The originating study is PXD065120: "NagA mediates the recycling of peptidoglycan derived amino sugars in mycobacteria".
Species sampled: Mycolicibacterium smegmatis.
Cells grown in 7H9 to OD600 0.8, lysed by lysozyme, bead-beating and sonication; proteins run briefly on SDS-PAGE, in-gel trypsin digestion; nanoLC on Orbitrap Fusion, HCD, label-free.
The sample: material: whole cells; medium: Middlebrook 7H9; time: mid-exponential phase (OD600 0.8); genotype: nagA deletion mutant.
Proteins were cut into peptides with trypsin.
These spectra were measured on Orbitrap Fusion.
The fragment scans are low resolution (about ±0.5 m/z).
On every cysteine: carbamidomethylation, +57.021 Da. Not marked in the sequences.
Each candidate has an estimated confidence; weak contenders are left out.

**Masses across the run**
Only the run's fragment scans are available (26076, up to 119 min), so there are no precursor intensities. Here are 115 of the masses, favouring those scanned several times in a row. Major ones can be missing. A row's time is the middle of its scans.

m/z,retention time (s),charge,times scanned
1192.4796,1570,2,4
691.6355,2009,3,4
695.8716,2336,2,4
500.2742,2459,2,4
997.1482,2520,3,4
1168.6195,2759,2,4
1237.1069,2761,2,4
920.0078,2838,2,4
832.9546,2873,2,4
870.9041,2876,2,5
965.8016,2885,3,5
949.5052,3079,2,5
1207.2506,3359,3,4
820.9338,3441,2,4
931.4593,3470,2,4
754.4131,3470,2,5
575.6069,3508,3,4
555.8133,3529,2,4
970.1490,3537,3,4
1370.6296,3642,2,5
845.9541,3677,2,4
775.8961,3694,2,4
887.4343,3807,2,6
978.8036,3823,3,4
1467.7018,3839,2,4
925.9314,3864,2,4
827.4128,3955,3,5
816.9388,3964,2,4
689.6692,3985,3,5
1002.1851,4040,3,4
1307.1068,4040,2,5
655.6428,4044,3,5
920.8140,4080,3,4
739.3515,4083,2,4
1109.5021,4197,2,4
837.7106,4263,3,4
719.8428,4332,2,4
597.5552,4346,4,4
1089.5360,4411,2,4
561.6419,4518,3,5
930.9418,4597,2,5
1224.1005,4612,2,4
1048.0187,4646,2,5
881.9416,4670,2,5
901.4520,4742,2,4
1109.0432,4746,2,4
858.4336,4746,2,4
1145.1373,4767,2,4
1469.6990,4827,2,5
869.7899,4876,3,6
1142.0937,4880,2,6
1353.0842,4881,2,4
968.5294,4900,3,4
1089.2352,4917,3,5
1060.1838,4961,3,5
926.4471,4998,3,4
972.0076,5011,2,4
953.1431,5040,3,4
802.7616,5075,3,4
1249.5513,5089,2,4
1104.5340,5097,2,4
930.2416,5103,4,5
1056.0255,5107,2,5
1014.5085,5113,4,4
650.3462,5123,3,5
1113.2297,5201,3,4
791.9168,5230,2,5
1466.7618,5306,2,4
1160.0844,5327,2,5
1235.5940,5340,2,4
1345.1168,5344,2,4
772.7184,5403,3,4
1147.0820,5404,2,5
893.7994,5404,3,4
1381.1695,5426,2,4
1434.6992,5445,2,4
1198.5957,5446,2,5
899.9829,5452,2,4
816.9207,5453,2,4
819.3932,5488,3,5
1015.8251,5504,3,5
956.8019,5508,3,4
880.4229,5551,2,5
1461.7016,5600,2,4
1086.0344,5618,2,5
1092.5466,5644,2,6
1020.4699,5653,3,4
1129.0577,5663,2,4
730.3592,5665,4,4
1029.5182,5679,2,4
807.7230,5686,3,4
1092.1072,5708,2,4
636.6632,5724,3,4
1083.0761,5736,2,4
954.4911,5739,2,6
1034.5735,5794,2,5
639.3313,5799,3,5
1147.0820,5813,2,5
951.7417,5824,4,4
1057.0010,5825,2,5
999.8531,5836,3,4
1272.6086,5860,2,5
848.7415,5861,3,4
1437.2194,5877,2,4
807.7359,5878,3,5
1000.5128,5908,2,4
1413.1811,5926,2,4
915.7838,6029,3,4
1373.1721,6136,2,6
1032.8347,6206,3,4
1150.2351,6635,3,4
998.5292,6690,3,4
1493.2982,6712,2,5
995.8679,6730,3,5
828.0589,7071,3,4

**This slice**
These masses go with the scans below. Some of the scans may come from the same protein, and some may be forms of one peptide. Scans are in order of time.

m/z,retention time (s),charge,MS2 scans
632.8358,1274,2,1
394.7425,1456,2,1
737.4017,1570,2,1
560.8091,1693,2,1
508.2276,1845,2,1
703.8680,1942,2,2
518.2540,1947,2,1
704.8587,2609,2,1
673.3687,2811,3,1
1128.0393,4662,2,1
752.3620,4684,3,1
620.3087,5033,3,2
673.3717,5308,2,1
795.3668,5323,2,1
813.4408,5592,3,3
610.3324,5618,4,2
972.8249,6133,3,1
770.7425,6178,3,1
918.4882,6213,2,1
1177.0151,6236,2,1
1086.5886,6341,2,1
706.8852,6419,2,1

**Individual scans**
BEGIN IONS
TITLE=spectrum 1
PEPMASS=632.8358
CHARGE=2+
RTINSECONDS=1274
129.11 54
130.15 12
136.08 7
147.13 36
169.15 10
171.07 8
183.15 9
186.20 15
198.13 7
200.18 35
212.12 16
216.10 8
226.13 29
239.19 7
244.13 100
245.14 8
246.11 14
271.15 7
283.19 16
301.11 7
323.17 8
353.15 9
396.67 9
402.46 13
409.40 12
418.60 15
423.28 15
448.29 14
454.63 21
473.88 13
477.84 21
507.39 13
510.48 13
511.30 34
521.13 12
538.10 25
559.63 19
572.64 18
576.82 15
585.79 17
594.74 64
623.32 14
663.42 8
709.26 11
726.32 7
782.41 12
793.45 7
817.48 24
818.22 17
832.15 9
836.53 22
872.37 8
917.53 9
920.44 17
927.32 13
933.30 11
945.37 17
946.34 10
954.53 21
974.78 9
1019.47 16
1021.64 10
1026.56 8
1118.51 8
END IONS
Candidate sequences:
#1 GGPVHSQAEGVVK (confidence 0.99)
Peak identities: 129.11 (y1-H2O) | 147.13 (y1) | 817.48 (y8) | 477.84 (y9++) | 954.53 (y9) | 920.44 (b10) | 1019.47 (b11) | 283.19 (a4) | 212.12 (b3) | 246.11 (y2) | 448.29 (b5) | 409.40 (y8++) | 663.42 (b7) | 323.17 (b7-H2O++) | 1118.51 (b12)

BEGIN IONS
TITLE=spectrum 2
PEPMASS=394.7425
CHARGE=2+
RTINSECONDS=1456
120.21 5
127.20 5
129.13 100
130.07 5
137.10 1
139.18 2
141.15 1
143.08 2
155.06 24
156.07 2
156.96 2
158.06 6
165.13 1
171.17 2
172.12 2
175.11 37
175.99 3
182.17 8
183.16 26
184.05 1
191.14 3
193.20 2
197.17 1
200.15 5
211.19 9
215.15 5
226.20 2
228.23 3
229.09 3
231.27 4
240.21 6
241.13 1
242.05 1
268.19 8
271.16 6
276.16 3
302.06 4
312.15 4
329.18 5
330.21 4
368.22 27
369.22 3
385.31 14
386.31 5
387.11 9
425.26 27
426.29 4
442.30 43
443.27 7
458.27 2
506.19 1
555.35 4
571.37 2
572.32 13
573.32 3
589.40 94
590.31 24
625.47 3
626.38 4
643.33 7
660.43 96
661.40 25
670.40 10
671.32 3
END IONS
Candidate sequences:
#1 KAFGPIR (confidence 0.99)
Peak identities: 660.43 (y6) | 589.40 (y5) | 442.30 (y4) | 175.11 (y1) | 425.26 (y4-NH3) | 368.22 (y3-NH3) | 183.16 (b2-NH3) | 661.40 (y6 iso1) | 590.31 (y5 iso1) | 385.31 (y3) | 572.32 (y5-NH3) | 182.17 (b2-H2O) | 443.27 (y4 iso1) | 200.15 (b2) | 329.18 (b3-H2O) | 120.21 (immonium F) | 426.29 (y4-NH3 iso1) | 573.32 (y5-NH3 iso1) | 369.22 (y3-NH3 iso1) | 172.12 (a2)

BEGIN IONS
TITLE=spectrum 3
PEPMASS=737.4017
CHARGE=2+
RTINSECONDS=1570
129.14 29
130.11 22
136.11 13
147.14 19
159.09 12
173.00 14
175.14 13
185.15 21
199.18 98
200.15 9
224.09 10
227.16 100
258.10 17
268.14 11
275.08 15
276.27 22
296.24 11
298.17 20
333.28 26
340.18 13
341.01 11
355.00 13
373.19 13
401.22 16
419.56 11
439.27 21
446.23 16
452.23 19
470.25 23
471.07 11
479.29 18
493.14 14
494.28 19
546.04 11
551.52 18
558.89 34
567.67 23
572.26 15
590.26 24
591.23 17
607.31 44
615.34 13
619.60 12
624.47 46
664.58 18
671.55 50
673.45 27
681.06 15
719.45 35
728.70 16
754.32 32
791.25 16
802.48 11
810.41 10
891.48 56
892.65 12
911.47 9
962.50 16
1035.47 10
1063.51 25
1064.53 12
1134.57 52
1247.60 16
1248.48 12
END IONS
Candidate sequences:
#1 LIIATAHFHHGEK (confidence 0.99)
Peak identities: 227.16 (b2) | 199.18 (a2) | 891.48 (y7) | 1134.57 (y10) | 624.47 (y11++) | 607.31 (y5) | 558.89 (y10-H2O++) | 754.32 (y6) | 129.14 (y1-H2O) | 333.28 (y3) | 1063.51 (y9) | 590.26 (y5-NH3) | 470.25 (y4) | 276.27 (y2) | 147.14 (y1) | 494.28 (b5-H2O) | 452.23 (y4-H2O) | 728.70 (precursor-H2O++) | 962.50 (y8) | 1247.60 (y11) | 446.23 (y7++) | 681.06 (y12++) | 340.18 (b3) | 1064.53 (y9 iso1) | 1248.48 (y11 iso1) | 892.65 (y7 iso1)

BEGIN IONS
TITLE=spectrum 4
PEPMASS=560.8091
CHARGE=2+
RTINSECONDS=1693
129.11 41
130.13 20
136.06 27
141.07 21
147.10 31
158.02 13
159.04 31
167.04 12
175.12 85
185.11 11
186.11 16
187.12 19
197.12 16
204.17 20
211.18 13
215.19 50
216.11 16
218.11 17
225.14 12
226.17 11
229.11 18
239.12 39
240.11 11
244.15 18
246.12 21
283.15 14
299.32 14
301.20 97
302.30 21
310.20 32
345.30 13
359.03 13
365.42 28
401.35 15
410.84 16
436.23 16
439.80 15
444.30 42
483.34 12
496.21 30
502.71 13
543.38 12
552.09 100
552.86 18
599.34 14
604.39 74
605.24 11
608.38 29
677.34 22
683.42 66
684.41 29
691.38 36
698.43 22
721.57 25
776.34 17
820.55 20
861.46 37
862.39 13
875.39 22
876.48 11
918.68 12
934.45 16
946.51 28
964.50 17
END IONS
Candidate sequences:
#1 EIYRDVVAR (confidence 0.99)
Peak identities: 552.09 (precursor-H2O++) | 175.12 (y1) | 215.19 (a2) | 444.30 (y4) | 496.21 (y8++) | 946.51 (b8) | 136.06 (immonium Y) | 698.43 (y6-NH3) | 677.34 (b5) | 875.39 (b7) | 246.12 (y2) | 229.11 (y2-NH3) | 776.34 (b6) | 439.80 (y7++) | 345.30 (y3) | 225.14 (b2-H2O) | 876.48 (b7 iso1)

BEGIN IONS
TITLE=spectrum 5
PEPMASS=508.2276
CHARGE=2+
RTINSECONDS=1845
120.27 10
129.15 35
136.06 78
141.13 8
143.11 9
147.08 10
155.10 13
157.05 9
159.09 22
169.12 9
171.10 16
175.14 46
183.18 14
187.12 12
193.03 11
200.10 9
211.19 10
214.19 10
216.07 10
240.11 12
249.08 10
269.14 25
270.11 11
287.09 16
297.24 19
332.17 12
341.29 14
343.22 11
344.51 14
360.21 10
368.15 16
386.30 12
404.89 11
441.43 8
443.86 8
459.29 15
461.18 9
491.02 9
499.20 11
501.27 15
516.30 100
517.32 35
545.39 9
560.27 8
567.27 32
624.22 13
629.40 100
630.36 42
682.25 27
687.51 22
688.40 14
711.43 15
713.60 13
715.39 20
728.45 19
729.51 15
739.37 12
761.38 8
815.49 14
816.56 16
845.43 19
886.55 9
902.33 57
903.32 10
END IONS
Candidate sequences:
#1 LGYDNYDR (confidence 0.99)
Peak identities: 136.06 (immonium Y) | 902.33 (y7) | 175.14 (y1) | 567.27 (y4) | 682.25 (y5) | 845.43 (y6) | 171.10 (b2) | 499.20 (precursor-H2O++) | 903.32 (y7 iso1) | 143.11 (a2)

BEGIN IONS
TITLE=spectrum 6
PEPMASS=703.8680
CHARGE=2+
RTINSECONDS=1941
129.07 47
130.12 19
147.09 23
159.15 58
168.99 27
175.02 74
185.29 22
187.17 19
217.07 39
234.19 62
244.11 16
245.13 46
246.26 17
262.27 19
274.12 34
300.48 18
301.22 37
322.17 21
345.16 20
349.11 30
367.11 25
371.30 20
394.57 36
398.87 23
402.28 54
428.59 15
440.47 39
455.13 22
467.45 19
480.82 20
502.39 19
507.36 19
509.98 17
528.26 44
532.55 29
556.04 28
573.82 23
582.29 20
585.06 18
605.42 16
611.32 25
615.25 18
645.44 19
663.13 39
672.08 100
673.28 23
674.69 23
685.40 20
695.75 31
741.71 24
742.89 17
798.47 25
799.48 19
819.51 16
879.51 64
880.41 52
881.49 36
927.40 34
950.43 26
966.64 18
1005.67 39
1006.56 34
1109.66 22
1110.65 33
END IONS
Candidate sequences:
#1 GGWARPPAPDQVR (confidence 0.99)
Peak identities: 175.02 (y1) | 879.51 (y8) | 159.15 (immonium W) | 402.28 (y3) | 528.26 (b5) | 1005.67 (b10) | 440.47 (y8++) | 301.22 (b3) | 274.12 (y2) | 695.75 (precursor-NH3++) | 685.40 (y6)

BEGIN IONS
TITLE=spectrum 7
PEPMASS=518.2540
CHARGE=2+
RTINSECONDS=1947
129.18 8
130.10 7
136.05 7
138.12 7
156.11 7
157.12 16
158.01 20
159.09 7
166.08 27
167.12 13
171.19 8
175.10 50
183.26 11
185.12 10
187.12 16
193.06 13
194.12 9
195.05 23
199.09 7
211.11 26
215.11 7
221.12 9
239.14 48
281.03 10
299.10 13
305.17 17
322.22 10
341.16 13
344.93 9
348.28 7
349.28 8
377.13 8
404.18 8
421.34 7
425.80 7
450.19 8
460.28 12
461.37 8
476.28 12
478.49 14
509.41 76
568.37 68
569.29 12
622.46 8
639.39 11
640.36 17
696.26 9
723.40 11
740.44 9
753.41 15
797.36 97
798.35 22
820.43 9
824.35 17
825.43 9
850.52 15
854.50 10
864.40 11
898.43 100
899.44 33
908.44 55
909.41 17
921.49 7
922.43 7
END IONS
Candidate sequences:
#1 HTGGDFVFR (confidence 0.99)
Peak identities: 898.43 (y8) | 797.36 (y7) | 509.41 (precursor-H2O++) | 568.37 (y4) | 175.10 (y1) | 239.14 (b2) | 899.44 (y8 iso1) | 211.11 (a2) | 798.35 (y7 iso1) | 305.17 (y2-NH3) | 157.12 (y1-H2O) | 569.29 (y4 iso1) | 322.22 (y2) | 696.26 (b7-H2O) | 740.44 (y6) | 221.12 (b2-H2O) | 450.19 (b5-H2O) | 404.18 (y3-NH3) | 421.34 (y3)

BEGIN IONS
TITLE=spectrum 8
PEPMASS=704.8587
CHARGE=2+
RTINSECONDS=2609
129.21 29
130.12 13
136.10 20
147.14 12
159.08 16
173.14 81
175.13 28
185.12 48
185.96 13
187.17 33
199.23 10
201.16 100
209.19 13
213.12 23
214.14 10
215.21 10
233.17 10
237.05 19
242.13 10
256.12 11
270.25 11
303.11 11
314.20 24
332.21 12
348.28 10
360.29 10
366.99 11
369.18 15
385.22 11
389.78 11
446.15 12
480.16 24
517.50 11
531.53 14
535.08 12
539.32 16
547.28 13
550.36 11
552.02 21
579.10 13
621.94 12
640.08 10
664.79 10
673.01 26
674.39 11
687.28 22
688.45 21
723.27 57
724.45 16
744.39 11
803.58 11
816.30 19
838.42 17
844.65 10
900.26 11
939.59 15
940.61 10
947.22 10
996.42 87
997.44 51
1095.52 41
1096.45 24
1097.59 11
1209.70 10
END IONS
Candidate sequences:
#1 TVIVGTDGSVSSMR (confidence 0.99)
Peak identities: 201.16 (b2) | 996.42 (y10) | 173.14 (a2) | 723.27 (y7) | 997.44 (y10 iso1) | 1095.52 (y11) | 175.13 (y1) | 314.20 (b3) | 1096.45 (y11 iso1) | 480.16 (y4) | 838.42 (y8) | 724.45 (y7 iso1) | 385.22 (a4)

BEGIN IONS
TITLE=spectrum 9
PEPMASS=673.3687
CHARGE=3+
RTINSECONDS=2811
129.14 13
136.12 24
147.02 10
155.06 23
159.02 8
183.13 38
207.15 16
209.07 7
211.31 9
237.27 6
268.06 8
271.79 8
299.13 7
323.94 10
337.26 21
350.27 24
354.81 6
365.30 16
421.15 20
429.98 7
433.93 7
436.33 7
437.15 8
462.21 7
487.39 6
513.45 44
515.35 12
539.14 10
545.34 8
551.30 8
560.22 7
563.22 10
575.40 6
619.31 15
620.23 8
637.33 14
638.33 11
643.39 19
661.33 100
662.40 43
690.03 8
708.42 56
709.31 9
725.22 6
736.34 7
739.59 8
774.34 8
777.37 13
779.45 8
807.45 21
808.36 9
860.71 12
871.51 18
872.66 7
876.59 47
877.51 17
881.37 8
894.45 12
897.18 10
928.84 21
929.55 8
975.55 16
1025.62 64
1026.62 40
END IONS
Candidate sequences:
#1 VLHASEAVSVPGPIPTSGTAK (confidence 0.99)
Peak identities: 661.33 (y7) | 1025.62 (y11) | 708.42 (b7) | 513.45 (y11++) | 662.40 (y7 iso1) | 1026.62 (y11 iso1) | 350.27 (b3) | 807.45 (b8) | 421.15 (b4) | 643.39 (y7-H2O) | 871.51 (y9) | 975.55 (b10-H2O) | 619.31 (b6-H2O) | 637.33 (b6) | 129.14 (y1-H2O) | 894.45 (b9) | 147.02 (y1) | 563.22 (y12++) | 211.31 (b4++) | 808.36 (b8 iso1) | 709.31 (b7 iso1) | 779.45 (a8) | 774.34 (y8) | 620.23 (b6-H2O iso1) | 436.33 (y9++) | 872.66 (y9 iso1) | 354.81 (b7++)

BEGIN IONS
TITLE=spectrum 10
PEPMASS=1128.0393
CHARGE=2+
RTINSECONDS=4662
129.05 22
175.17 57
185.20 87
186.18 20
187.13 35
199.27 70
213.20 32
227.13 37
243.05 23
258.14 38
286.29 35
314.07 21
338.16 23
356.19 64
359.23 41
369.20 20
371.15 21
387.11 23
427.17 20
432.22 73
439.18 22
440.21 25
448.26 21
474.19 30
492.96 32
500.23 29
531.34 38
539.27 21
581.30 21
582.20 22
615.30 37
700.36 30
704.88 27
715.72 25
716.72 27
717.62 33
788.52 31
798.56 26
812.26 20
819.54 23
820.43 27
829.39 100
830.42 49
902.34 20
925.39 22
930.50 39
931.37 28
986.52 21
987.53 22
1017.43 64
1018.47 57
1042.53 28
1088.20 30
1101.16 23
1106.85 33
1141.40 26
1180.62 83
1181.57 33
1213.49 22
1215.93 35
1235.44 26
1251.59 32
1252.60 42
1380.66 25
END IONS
Candidate sequences:
#1 LLEAGEVYEAYSTPEEVEAR (confidence 0.99)
Peak identities: 829.39 (y7) | 1180.62 (y10) | 199.27 (a2) | 356.19 (b3) | 1017.43 (y9) | 175.17 (y1) | 830.42 (y7 iso1) | 930.50 (y8) | 227.13 (b2) | 1181.57 (y10 iso1) | 1251.59 (y11) | 474.19 (y4) | 931.37 (y8 iso1) | 1380.66 (y12) | 338.16 (b3-H2O) | 986.52 (b9-H2O) | 427.17 (b4)

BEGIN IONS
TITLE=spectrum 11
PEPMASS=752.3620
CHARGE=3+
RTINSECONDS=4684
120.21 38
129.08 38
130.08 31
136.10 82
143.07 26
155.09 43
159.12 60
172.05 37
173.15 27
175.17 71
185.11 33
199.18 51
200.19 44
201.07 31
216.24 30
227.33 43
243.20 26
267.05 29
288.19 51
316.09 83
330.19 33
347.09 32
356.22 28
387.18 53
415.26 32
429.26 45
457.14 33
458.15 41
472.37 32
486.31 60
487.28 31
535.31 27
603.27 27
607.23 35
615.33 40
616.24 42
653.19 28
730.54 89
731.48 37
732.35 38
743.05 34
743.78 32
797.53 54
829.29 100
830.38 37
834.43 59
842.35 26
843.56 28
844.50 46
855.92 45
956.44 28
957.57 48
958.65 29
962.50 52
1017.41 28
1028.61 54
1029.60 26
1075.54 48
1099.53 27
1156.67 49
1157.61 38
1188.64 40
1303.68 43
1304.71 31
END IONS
The same neutral mass as scan 10, at another charge and at about the same time. Shared peaks include that scan's b2, b3, y1, y7 and y9.
Candidate sequences:
#1 LLEAGEVYEAYSTPEEVEAR (confidence 0.90)
Peak identities: 829.29 (y7) | 136.10 (immonium Y) | 175.17 (y1) | 199.18 (a2) | 1075.54 (b10) | 227.33 (b2) | 732.35 (y6) | 830.38 (y7 iso1) | 356.22 (b3) | 1017.41 (y9) | 603.27 (y5)

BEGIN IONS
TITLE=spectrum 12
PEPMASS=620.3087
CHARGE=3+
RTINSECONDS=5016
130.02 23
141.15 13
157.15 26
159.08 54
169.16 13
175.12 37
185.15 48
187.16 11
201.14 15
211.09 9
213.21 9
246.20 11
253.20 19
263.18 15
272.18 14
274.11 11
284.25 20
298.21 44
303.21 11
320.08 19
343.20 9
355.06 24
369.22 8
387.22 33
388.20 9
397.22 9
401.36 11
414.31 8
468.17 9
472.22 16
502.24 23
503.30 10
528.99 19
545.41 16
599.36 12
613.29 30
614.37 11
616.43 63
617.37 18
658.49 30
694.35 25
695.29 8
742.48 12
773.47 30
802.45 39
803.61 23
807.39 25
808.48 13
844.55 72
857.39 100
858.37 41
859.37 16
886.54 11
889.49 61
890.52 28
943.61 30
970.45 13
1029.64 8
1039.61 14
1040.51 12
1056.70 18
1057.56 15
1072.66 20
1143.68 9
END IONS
Candidate sequences:
#1 LRMPDEDLSWNDLVR (confidence 0.99)
Peak identities: 857.39 (b7) | 616.43 (y5) | 889.49 (y7) | 159.08 (immonium W) | 858.37 (b7 iso1) | 802.45 (y6) | 175.12 (y1) | 387.22 (y3) | 613.29 (b5) | 890.52 (y7 iso1) | 157.15 (y1-H2O) | 803.61 (y6 iso1) | 502.24 (y4 or y8++) | 253.20 (b2-NH3) | 617.37 (y5 iso1) | 201.14 (b3++) | 970.45 (b8) | 599.36 (y5-NH3) | 742.48 (b6) | 274.11 (y2) | 614.37 (b5 iso1) | 401.36 (b3) | 388.20 (y3 iso1)

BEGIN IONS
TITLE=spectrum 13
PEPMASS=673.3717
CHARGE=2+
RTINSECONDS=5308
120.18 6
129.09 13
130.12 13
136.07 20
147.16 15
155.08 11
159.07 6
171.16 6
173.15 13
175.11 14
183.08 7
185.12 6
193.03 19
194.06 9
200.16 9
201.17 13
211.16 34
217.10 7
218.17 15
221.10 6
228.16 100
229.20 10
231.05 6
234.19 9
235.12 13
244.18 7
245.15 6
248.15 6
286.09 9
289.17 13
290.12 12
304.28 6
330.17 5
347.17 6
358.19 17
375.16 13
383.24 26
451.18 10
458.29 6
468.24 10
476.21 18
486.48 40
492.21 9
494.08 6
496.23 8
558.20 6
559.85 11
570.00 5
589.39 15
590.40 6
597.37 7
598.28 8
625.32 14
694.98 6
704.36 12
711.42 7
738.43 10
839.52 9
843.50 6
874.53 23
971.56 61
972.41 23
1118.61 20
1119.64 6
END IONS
Candidate sequences:
#1 VQFPGIDIELSK (confidence 0.99)
Peak identities: 228.16 (b2) | 971.56 (y9) | 486.48 (y9++) | 211.16 (b2-NH3) | 972.41 (y9 iso1) | 874.53 (y8) | 1118.61 (y10) | 476.21 (y4) | 358.19 (b3-NH3) | 589.39 (y5) | 147.16 (y1) | 625.32 (b6-NH3) | 130.12 (y1-NH3) | 375.16 (b3) | 129.09 (y1-H2O) | 704.36 (y6) | 559.85 (y10++) | 234.19 (y2) | 200.16 (a2) | 217.10 (y2-NH3) | 1119.64 (y10 iso1) | 590.40 (y5 iso1) | 458.29 (y4-H2O) | 120.18 (immonium F) | 330.17 (y3-NH3)

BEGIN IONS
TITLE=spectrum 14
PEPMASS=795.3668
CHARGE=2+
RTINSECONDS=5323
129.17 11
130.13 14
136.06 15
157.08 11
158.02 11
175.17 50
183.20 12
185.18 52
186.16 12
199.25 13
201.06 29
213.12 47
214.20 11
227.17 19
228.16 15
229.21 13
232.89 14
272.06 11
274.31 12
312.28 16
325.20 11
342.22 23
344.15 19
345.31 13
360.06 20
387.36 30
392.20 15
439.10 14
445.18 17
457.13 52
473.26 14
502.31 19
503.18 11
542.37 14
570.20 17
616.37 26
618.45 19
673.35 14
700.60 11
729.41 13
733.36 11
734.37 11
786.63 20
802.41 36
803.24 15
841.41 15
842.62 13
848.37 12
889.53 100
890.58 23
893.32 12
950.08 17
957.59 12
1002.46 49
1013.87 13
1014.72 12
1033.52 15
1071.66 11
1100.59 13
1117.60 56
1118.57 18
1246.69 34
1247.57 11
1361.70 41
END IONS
Against scan 12, this peptide measures about 269.19 Da lighter. Recurring here: that scan's y1, y2, y3, y5, y6 and y7. Moved by the same mass: scan 12's b5 to 344.15 (b3 here), b6 to 473.26 (b4 here).
Candidate sequences:
#1 MPDEDLSWNDLVR (confidence 0.99)
Peak identities: 889.53 (y7) | 1117.60 (y9) | 175.17 (y1) | 1002.46 (y8) | 1361.70 (y11) | 802.41 (y6) | 1246.69 (y10) | 387.36 (y3) | 201.06 (a2) | 616.37 (y5) | 890.58 (y7 iso1) | 786.63 (precursor-H2O++) | 502.31 (y4) | 344.15 (b3) | 1118.57 (y9 iso1) | 445.18 (a4) | 570.20 (b5-H2O) | 803.24 (y6 iso1) | 473.26 (b4) | 673.35 (a6) | 1100.59 (y9-NH3) | 274.31 (y2) | 157.08 (y1-H2O) | 1247.57 (y10 iso1)

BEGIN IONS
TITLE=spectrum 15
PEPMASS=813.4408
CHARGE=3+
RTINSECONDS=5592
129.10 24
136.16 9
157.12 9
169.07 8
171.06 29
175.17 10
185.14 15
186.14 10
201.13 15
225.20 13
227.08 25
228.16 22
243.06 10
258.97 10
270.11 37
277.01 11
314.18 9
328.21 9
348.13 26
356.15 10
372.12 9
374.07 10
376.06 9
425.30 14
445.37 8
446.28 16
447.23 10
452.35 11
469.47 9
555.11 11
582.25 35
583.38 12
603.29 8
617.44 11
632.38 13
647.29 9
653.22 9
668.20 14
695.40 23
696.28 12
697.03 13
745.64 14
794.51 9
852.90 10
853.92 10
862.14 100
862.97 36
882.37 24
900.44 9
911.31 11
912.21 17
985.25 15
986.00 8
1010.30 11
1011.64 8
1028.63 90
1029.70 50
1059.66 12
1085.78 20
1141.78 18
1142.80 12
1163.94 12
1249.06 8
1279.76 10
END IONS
Candidate sequences:
#1 IGVAEFVPEFAHLPSVLGEGNKK (confidence 0.90)
Peak identities: 862.14 (y16++) | 1028.63 (y10) | 1029.70 (y10 iso1) | 270.11 (b3) | 171.06 (b2) | 129.10 (y1-H2O) | 1141.78 (y11) | 446.28 (y4) | 985.25 (y18++) | 745.64 (y7 or b14-H2O++) | 632.38 (y6) | 697.03 (b13-H2O++) | 1142.80 (y11 iso1) | 452.35 (b5-H2O) | 617.44 (b6) | 1011.64 (y10-NH3)

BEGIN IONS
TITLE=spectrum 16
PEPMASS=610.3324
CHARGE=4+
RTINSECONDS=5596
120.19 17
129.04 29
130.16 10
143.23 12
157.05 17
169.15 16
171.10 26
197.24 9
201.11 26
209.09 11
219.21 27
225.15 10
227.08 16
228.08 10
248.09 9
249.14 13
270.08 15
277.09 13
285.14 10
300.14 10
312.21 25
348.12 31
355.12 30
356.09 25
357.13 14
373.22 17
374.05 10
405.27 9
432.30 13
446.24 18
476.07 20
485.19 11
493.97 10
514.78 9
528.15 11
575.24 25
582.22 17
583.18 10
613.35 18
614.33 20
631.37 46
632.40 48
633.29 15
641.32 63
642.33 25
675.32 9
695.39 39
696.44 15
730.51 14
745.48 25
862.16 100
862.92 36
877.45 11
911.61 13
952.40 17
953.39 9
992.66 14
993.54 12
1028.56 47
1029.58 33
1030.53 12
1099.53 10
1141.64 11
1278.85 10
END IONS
Same neutral mass as scan 15, at another charge and at about the same time. The peaks in common include that scan's b2, b3, y4, y6, y10, y11 and y16++.
Candidate sequences:
#1 IGVAEFVPEFAHLPSVLGEGNKK (confidence 0.99)
Peak identities: 862.16 (y16++) | 632.40 (y6) | 1028.56 (y10) | 1029.58 (y10 iso1) | 129.04 (y1-H2O) | 171.10 (b2) | 745.48 (y7) | 575.24 (y5) | 614.33 (y6-H2O) | 446.24 (y4) | 373.22 (y7++) | 120.19 (immonium F) | 270.08 (b3) | 633.29 (y6 iso1) | 911.61 (y17++) | 1141.64 (y11) | 1278.85 (y12) | 675.32 (y13++) | 514.78 (y10++)

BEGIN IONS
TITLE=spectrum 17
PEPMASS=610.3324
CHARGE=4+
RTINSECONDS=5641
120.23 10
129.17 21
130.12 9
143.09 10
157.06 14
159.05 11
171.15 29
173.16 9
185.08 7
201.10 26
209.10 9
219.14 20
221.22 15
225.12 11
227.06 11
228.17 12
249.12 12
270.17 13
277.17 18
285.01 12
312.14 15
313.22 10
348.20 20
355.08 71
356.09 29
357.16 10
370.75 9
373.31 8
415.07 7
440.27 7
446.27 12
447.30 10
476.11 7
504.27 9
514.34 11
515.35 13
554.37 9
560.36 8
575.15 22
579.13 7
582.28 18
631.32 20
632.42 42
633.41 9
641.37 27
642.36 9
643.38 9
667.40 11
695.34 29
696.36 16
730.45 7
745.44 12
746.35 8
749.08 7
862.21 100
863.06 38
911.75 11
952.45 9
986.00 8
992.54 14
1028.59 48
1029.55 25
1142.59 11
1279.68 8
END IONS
The same precursor as scan 16. The peaks in common include that scan's b3, y4, y6, y7, y7++, y10, y16++ and y17++.
Candidate sequences:
#1 IGVAEFVPEFAHLPSVLGEGNKK (confidence 0.99)
Peak identities: 862.21 (y16++) | 1028.59 (y10) | 632.42 (y6) | 171.15 (b2) | 1029.55 (y10 iso1) | 575.15 (y16+++ or y5) | 270.17 (b3) | 446.27 (y4) | 745.44 (y7) | 911.75 (y17++) | 1142.59 (b11-H2O) | 120.23 (immonium F) | 143.09 (a2) | 633.41 (y6 iso1) | 373.31 (y7++) | 1279.68 (b12-H2O) | 749.08 (y14++)

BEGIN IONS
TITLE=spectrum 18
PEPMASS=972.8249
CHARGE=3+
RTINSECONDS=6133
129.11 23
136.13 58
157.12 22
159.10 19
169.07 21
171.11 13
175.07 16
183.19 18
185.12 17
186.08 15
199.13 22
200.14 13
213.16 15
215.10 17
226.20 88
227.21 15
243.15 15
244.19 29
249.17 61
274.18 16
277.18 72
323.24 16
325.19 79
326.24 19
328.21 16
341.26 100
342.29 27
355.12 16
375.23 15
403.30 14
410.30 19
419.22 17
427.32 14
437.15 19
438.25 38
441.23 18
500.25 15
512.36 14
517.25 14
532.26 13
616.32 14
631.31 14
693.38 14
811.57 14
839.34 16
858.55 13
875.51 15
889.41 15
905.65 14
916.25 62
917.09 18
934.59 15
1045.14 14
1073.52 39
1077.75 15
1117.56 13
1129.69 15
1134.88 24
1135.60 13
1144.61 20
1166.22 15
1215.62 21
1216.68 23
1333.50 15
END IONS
Candidate sequences:
#1 YLVDGTPQVLPTFGNVAASFHMTEPPK (confidence 0.90)
Peak identities: 341.26 (y3) | 226.20 (y2-H2O) | 325.19 (b6++) | 277.18 (b2) | 916.25 (y17++) | 249.17 (a2) | 136.13 (immonium Y) | 1073.52 (y9) | 244.19 (y2) | 1134.88 (y21++) | 129.11 (y1-H2O) | 1215.62 (y11) | 1144.61 (y10) | 323.24 (y3-H2O) | 839.34 (y7) | 631.31 (b6-H2O) | 171.11 (y3++) | 858.55 (y16-H2O++)

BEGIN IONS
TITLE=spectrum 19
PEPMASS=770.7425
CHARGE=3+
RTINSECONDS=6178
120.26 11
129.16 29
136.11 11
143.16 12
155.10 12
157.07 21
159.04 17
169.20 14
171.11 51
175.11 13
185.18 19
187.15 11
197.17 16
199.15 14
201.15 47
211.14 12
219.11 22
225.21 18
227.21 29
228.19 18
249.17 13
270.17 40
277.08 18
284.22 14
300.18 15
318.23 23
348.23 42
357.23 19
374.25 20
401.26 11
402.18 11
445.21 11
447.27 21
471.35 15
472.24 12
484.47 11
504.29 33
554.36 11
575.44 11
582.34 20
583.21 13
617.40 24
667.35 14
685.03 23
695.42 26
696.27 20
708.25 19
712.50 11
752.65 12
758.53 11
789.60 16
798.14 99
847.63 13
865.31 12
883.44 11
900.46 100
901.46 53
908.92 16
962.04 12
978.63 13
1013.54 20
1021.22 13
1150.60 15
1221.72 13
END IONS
Against scan 16, this peptide measures about 128.09 Da lighter. Shared peaks include that scan's b2 and b3. Shifted by that mass: that scan's y4 to 318.23 (y3 here), y5 to 447.27 (y4 here), y6 to 504.29 (y5 here), y10 to 900.46 (y9 here), y11 to 1013.54 (y10 here).
Candidate sequences:
#1 IGVAEFVPEFAHLPSVLGEGNK (confidence 0.99)
Peak identities: 900.46 (y9) | 798.14 (y15++ or b15++) | 901.46 (y9 iso1) | 171.11 (b2) | 270.17 (b3) | 504.29 (y5) | 129.16 (y1-H2O) | 617.40 (y6 or b6) | 685.03 (y13++) | 318.23 (y3) | 447.27 (y4) | 1013.54 (y10) | 1150.60 (y11) | 300.18 (y3-H2O) | 1021.22 (y19++) | 1221.72 (y12) | 847.63 (y16++ or b16++) | 143.16 (a2) | 120.26 (immonium F)

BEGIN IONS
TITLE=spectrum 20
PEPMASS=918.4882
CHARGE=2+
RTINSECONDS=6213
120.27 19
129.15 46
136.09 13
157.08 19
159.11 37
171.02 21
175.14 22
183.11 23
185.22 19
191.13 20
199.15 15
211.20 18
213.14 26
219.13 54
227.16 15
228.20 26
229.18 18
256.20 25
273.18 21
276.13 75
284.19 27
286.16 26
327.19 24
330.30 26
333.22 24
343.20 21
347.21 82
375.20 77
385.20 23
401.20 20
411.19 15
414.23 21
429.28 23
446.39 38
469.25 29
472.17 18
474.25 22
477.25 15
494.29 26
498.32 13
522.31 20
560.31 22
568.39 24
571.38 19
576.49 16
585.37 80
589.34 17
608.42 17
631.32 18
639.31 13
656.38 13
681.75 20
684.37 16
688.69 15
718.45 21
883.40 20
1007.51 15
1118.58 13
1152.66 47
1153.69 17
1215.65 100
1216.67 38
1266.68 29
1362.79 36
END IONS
Candidate sequences:
#1 FAGVVFPGETLSANIWK (confidence 0.99)
Peak identities: 1215.65 (y11) | 347.21 (a4) | 375.20 (b4) | 276.13 (b3) | 219.13 (b2) | 129.15 (y1-H2O) | 1216.67 (y11 iso1) | 446.39 (y3) | 159.11 (immonium W) | 1362.79 (y12) | 333.22 (y2) | 429.28 (y3-NH3) | 560.31 (y4) | 474.25 (b5) | 718.45 (y6 or b7) | 191.13 (a2) | 631.32 (y5) | 608.42 (y11++) | 1118.58 (y10 or b11)

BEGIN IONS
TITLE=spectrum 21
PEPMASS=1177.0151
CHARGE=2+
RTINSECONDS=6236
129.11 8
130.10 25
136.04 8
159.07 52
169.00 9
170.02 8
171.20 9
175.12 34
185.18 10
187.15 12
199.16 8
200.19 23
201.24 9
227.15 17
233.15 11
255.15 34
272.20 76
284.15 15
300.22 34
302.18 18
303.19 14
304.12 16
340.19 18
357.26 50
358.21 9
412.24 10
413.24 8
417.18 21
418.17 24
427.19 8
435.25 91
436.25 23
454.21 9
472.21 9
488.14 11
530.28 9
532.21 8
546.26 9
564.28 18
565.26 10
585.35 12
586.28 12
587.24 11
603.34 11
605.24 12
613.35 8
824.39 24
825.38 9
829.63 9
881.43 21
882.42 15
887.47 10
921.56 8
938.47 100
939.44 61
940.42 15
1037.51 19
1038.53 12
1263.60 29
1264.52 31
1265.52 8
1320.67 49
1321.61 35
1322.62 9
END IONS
Candidate sequences:
#1 WLGMDWDEGPEVGGPYEPYR (confidence 0.98)
Peak identities: 938.47 (y8) | 435.25 (y3) | 272.20 (a2) | 939.44 (y8 iso1) | 357.26 (b3) | 1320.67 (y12) | 1321.61 (y12 iso1) | 175.12 (y1) | 300.22 (b2) | 1263.60 (y11) | 824.39 (y6) | 436.25 (y3 iso1) | 417.18 (y3-H2O) | 881.43 (y7) | 1037.51 (y9) | 564.28 (y4) | 882.42 (y7 iso1) | 1038.53 (y9 iso1) | 585.35 (b5-H2O) | 603.34 (b5) | 488.14 (b4) | 825.38 (y6 iso1) | 546.26 (y4-H2O) | 358.21 (b3 iso1) | 136.04 (immonium Y)

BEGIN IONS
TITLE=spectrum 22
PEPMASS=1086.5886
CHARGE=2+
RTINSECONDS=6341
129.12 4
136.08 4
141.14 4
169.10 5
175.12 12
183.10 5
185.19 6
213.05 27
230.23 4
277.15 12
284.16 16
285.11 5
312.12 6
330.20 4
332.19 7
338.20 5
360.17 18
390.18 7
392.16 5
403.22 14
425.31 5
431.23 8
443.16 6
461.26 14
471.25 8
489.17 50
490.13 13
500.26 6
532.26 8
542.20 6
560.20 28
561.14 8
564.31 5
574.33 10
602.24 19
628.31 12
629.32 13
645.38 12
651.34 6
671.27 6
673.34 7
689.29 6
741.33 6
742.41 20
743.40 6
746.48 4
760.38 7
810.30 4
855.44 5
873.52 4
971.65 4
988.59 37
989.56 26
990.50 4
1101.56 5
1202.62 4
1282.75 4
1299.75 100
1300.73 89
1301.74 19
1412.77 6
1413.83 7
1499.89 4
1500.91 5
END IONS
Candidate sequences:
#1 APDFEISLPTLPQQALLYR (confidence 0.99)
Peak identities: 1299.75 (y11) | 1300.73 (y11 iso1) | 988.59 (y8) | 560.20 (b5) | 989.56 (y8 iso1) | 742.41 (b7-H2O) | 602.24 (y10++) | 284.16 (b3) | 403.22 (a4) | 175.12 (y1) | 645.38 (a6) | 561.14 (b5 iso1) | 431.23 (b4) | 532.26 (a5) | 673.34 (b6) | 760.38 (b7) | 542.20 (b5-H2O) | 743.40 (b7-H2O iso1) | 1412.77 (y12) | 564.31 (y4) | 169.10 (b2) | 1101.56 (y9) | 338.20 (y2) | 855.44 (b8-H2O) | 1500.91 (y13 iso1) | 746.48 (y6-NH3) | 971.65 (y8-NH3) | 1202.62 (y10) | 136.08 (immonium Y) | 1499.89 (y13) | 1282.75 (y11-NH3) | 141.14 (a2)

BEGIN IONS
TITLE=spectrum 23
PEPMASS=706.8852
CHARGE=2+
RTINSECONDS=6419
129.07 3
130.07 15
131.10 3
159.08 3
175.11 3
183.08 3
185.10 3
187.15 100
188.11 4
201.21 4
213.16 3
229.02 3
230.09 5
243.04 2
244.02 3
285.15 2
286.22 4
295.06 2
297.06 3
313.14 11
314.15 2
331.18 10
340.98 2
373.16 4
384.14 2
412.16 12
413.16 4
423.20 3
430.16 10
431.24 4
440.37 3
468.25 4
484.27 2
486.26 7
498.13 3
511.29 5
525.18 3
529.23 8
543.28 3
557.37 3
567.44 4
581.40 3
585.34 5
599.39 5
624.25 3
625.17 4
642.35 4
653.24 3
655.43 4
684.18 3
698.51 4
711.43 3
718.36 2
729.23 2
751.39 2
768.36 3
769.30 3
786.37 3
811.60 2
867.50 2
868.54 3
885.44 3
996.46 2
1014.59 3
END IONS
Candidate sequences:
#1 DNTVVLSGVELVPA (confidence 0.99)
Peak identities: 187.15 (y2) | 412.16 (b4-H2O) | 313.14 (b3-H2O) | 331.18 (b3) | 430.16 (b4) | 529.23 (b5) | 230.09 (b2) | 511.29 (b5-H2O) | 642.35 (b6) | 286.22 (y3) | 885.44 (b9) | 769.30 (b8-NH3) | 624.25 (b6-H2O) | 868.54 (b9-NH3) | 786.37 (b8) | 1014.59 (b10) | 768.36 (b8-H2O) | 711.43 (b7-H2O) | 867.50 (b9-H2O) | 996.46 (b10-H2O)

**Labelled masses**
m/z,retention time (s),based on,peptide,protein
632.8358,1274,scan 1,GGPVHSQAEGVVK,Anion-transporting ATPase (I7FME3)
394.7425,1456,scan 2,KAFGPIR,gltX
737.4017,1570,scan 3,LIIATAHFHHGEK,"Universal stress protein family protein, putative (A0QXH9)"
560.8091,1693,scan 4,EIYRDVVAR,gltX
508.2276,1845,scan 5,LGYDNYDR,gltX
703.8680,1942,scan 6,GGWARPPAPDQVR,"Universal stress protein family protein, putative (A0QXH9)"
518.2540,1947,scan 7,HTGGDFVFR,gltX
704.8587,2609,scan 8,TVIVGTDGSVSSMR,"Universal stress protein family protein, putative (A0QXH9)"
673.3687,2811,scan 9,VLHASEAVSVPGPIPTSGTAK,MaoC-like dehydratase (I7FLM5)
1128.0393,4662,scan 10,LLEAGEVYEAYSTPEEVEAR,gltX
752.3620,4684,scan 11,LLEAGEVYEAYSTPEEVEAR,gltX
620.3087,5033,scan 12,LRMPDEDLSWNDLVR,gltX
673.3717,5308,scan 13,VQFPGIDIELSK,MaoC-like dehydratase (I7FLM5)
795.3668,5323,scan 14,MPDEDLSWNDLVR,gltX
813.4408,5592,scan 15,IGVAEFVPEFAHLPSVLGEGNKK,gltX
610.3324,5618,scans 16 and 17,IGVAEFVPEFAHLPSVLGEGNKK,gltX
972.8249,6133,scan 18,YLVDGTPQVLPTFGNVAASFHMTEPPK,MaoC-like dehydratase (I7FLM5)
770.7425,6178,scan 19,IGVAEFVPEFAHLPSVLGEGNK,gltX
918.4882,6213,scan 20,FAGVVFPGETLSANIWK,MaoC-like dehydratase (I7FLM5)
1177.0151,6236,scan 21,WLGMDWDEGPEVGGPYEPYR,gltX
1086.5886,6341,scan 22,APDFEISLPTLPQQALLYR,MaoC-like dehydratase (I7FLM5)
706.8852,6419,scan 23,DNTVVLSGVELVPA,MaoC-like dehydratase (I7FLM5)

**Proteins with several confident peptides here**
- Scans 2, 4, 5, 7, 10, 11, 12, 14, 15, 16, 17, 19 and 21: 10 peptides of Glutamate--tRNA ligase (gltX, A0QUY7). These scans cover residues 35-43, 66-85, 91-119, 129-136, 157-171, 234-256 and 445-451 of its 486 residues.
- Scans 3, 6 and 8: 3 peptides of Universal stress protein family protein, putative (MSMEG_3308, A0QXH9). These scans cover residues 6-19 and 35-60 of its 162 residues.
- Scans 9, 13, 18, 20, 22 and 23: 6 peptides of MaoC-like dehydratase (MSMEI_5782, I7FLM5). These scans cover residues 46-105, 167-185, 242-258 and 273-286 of its 286 residues.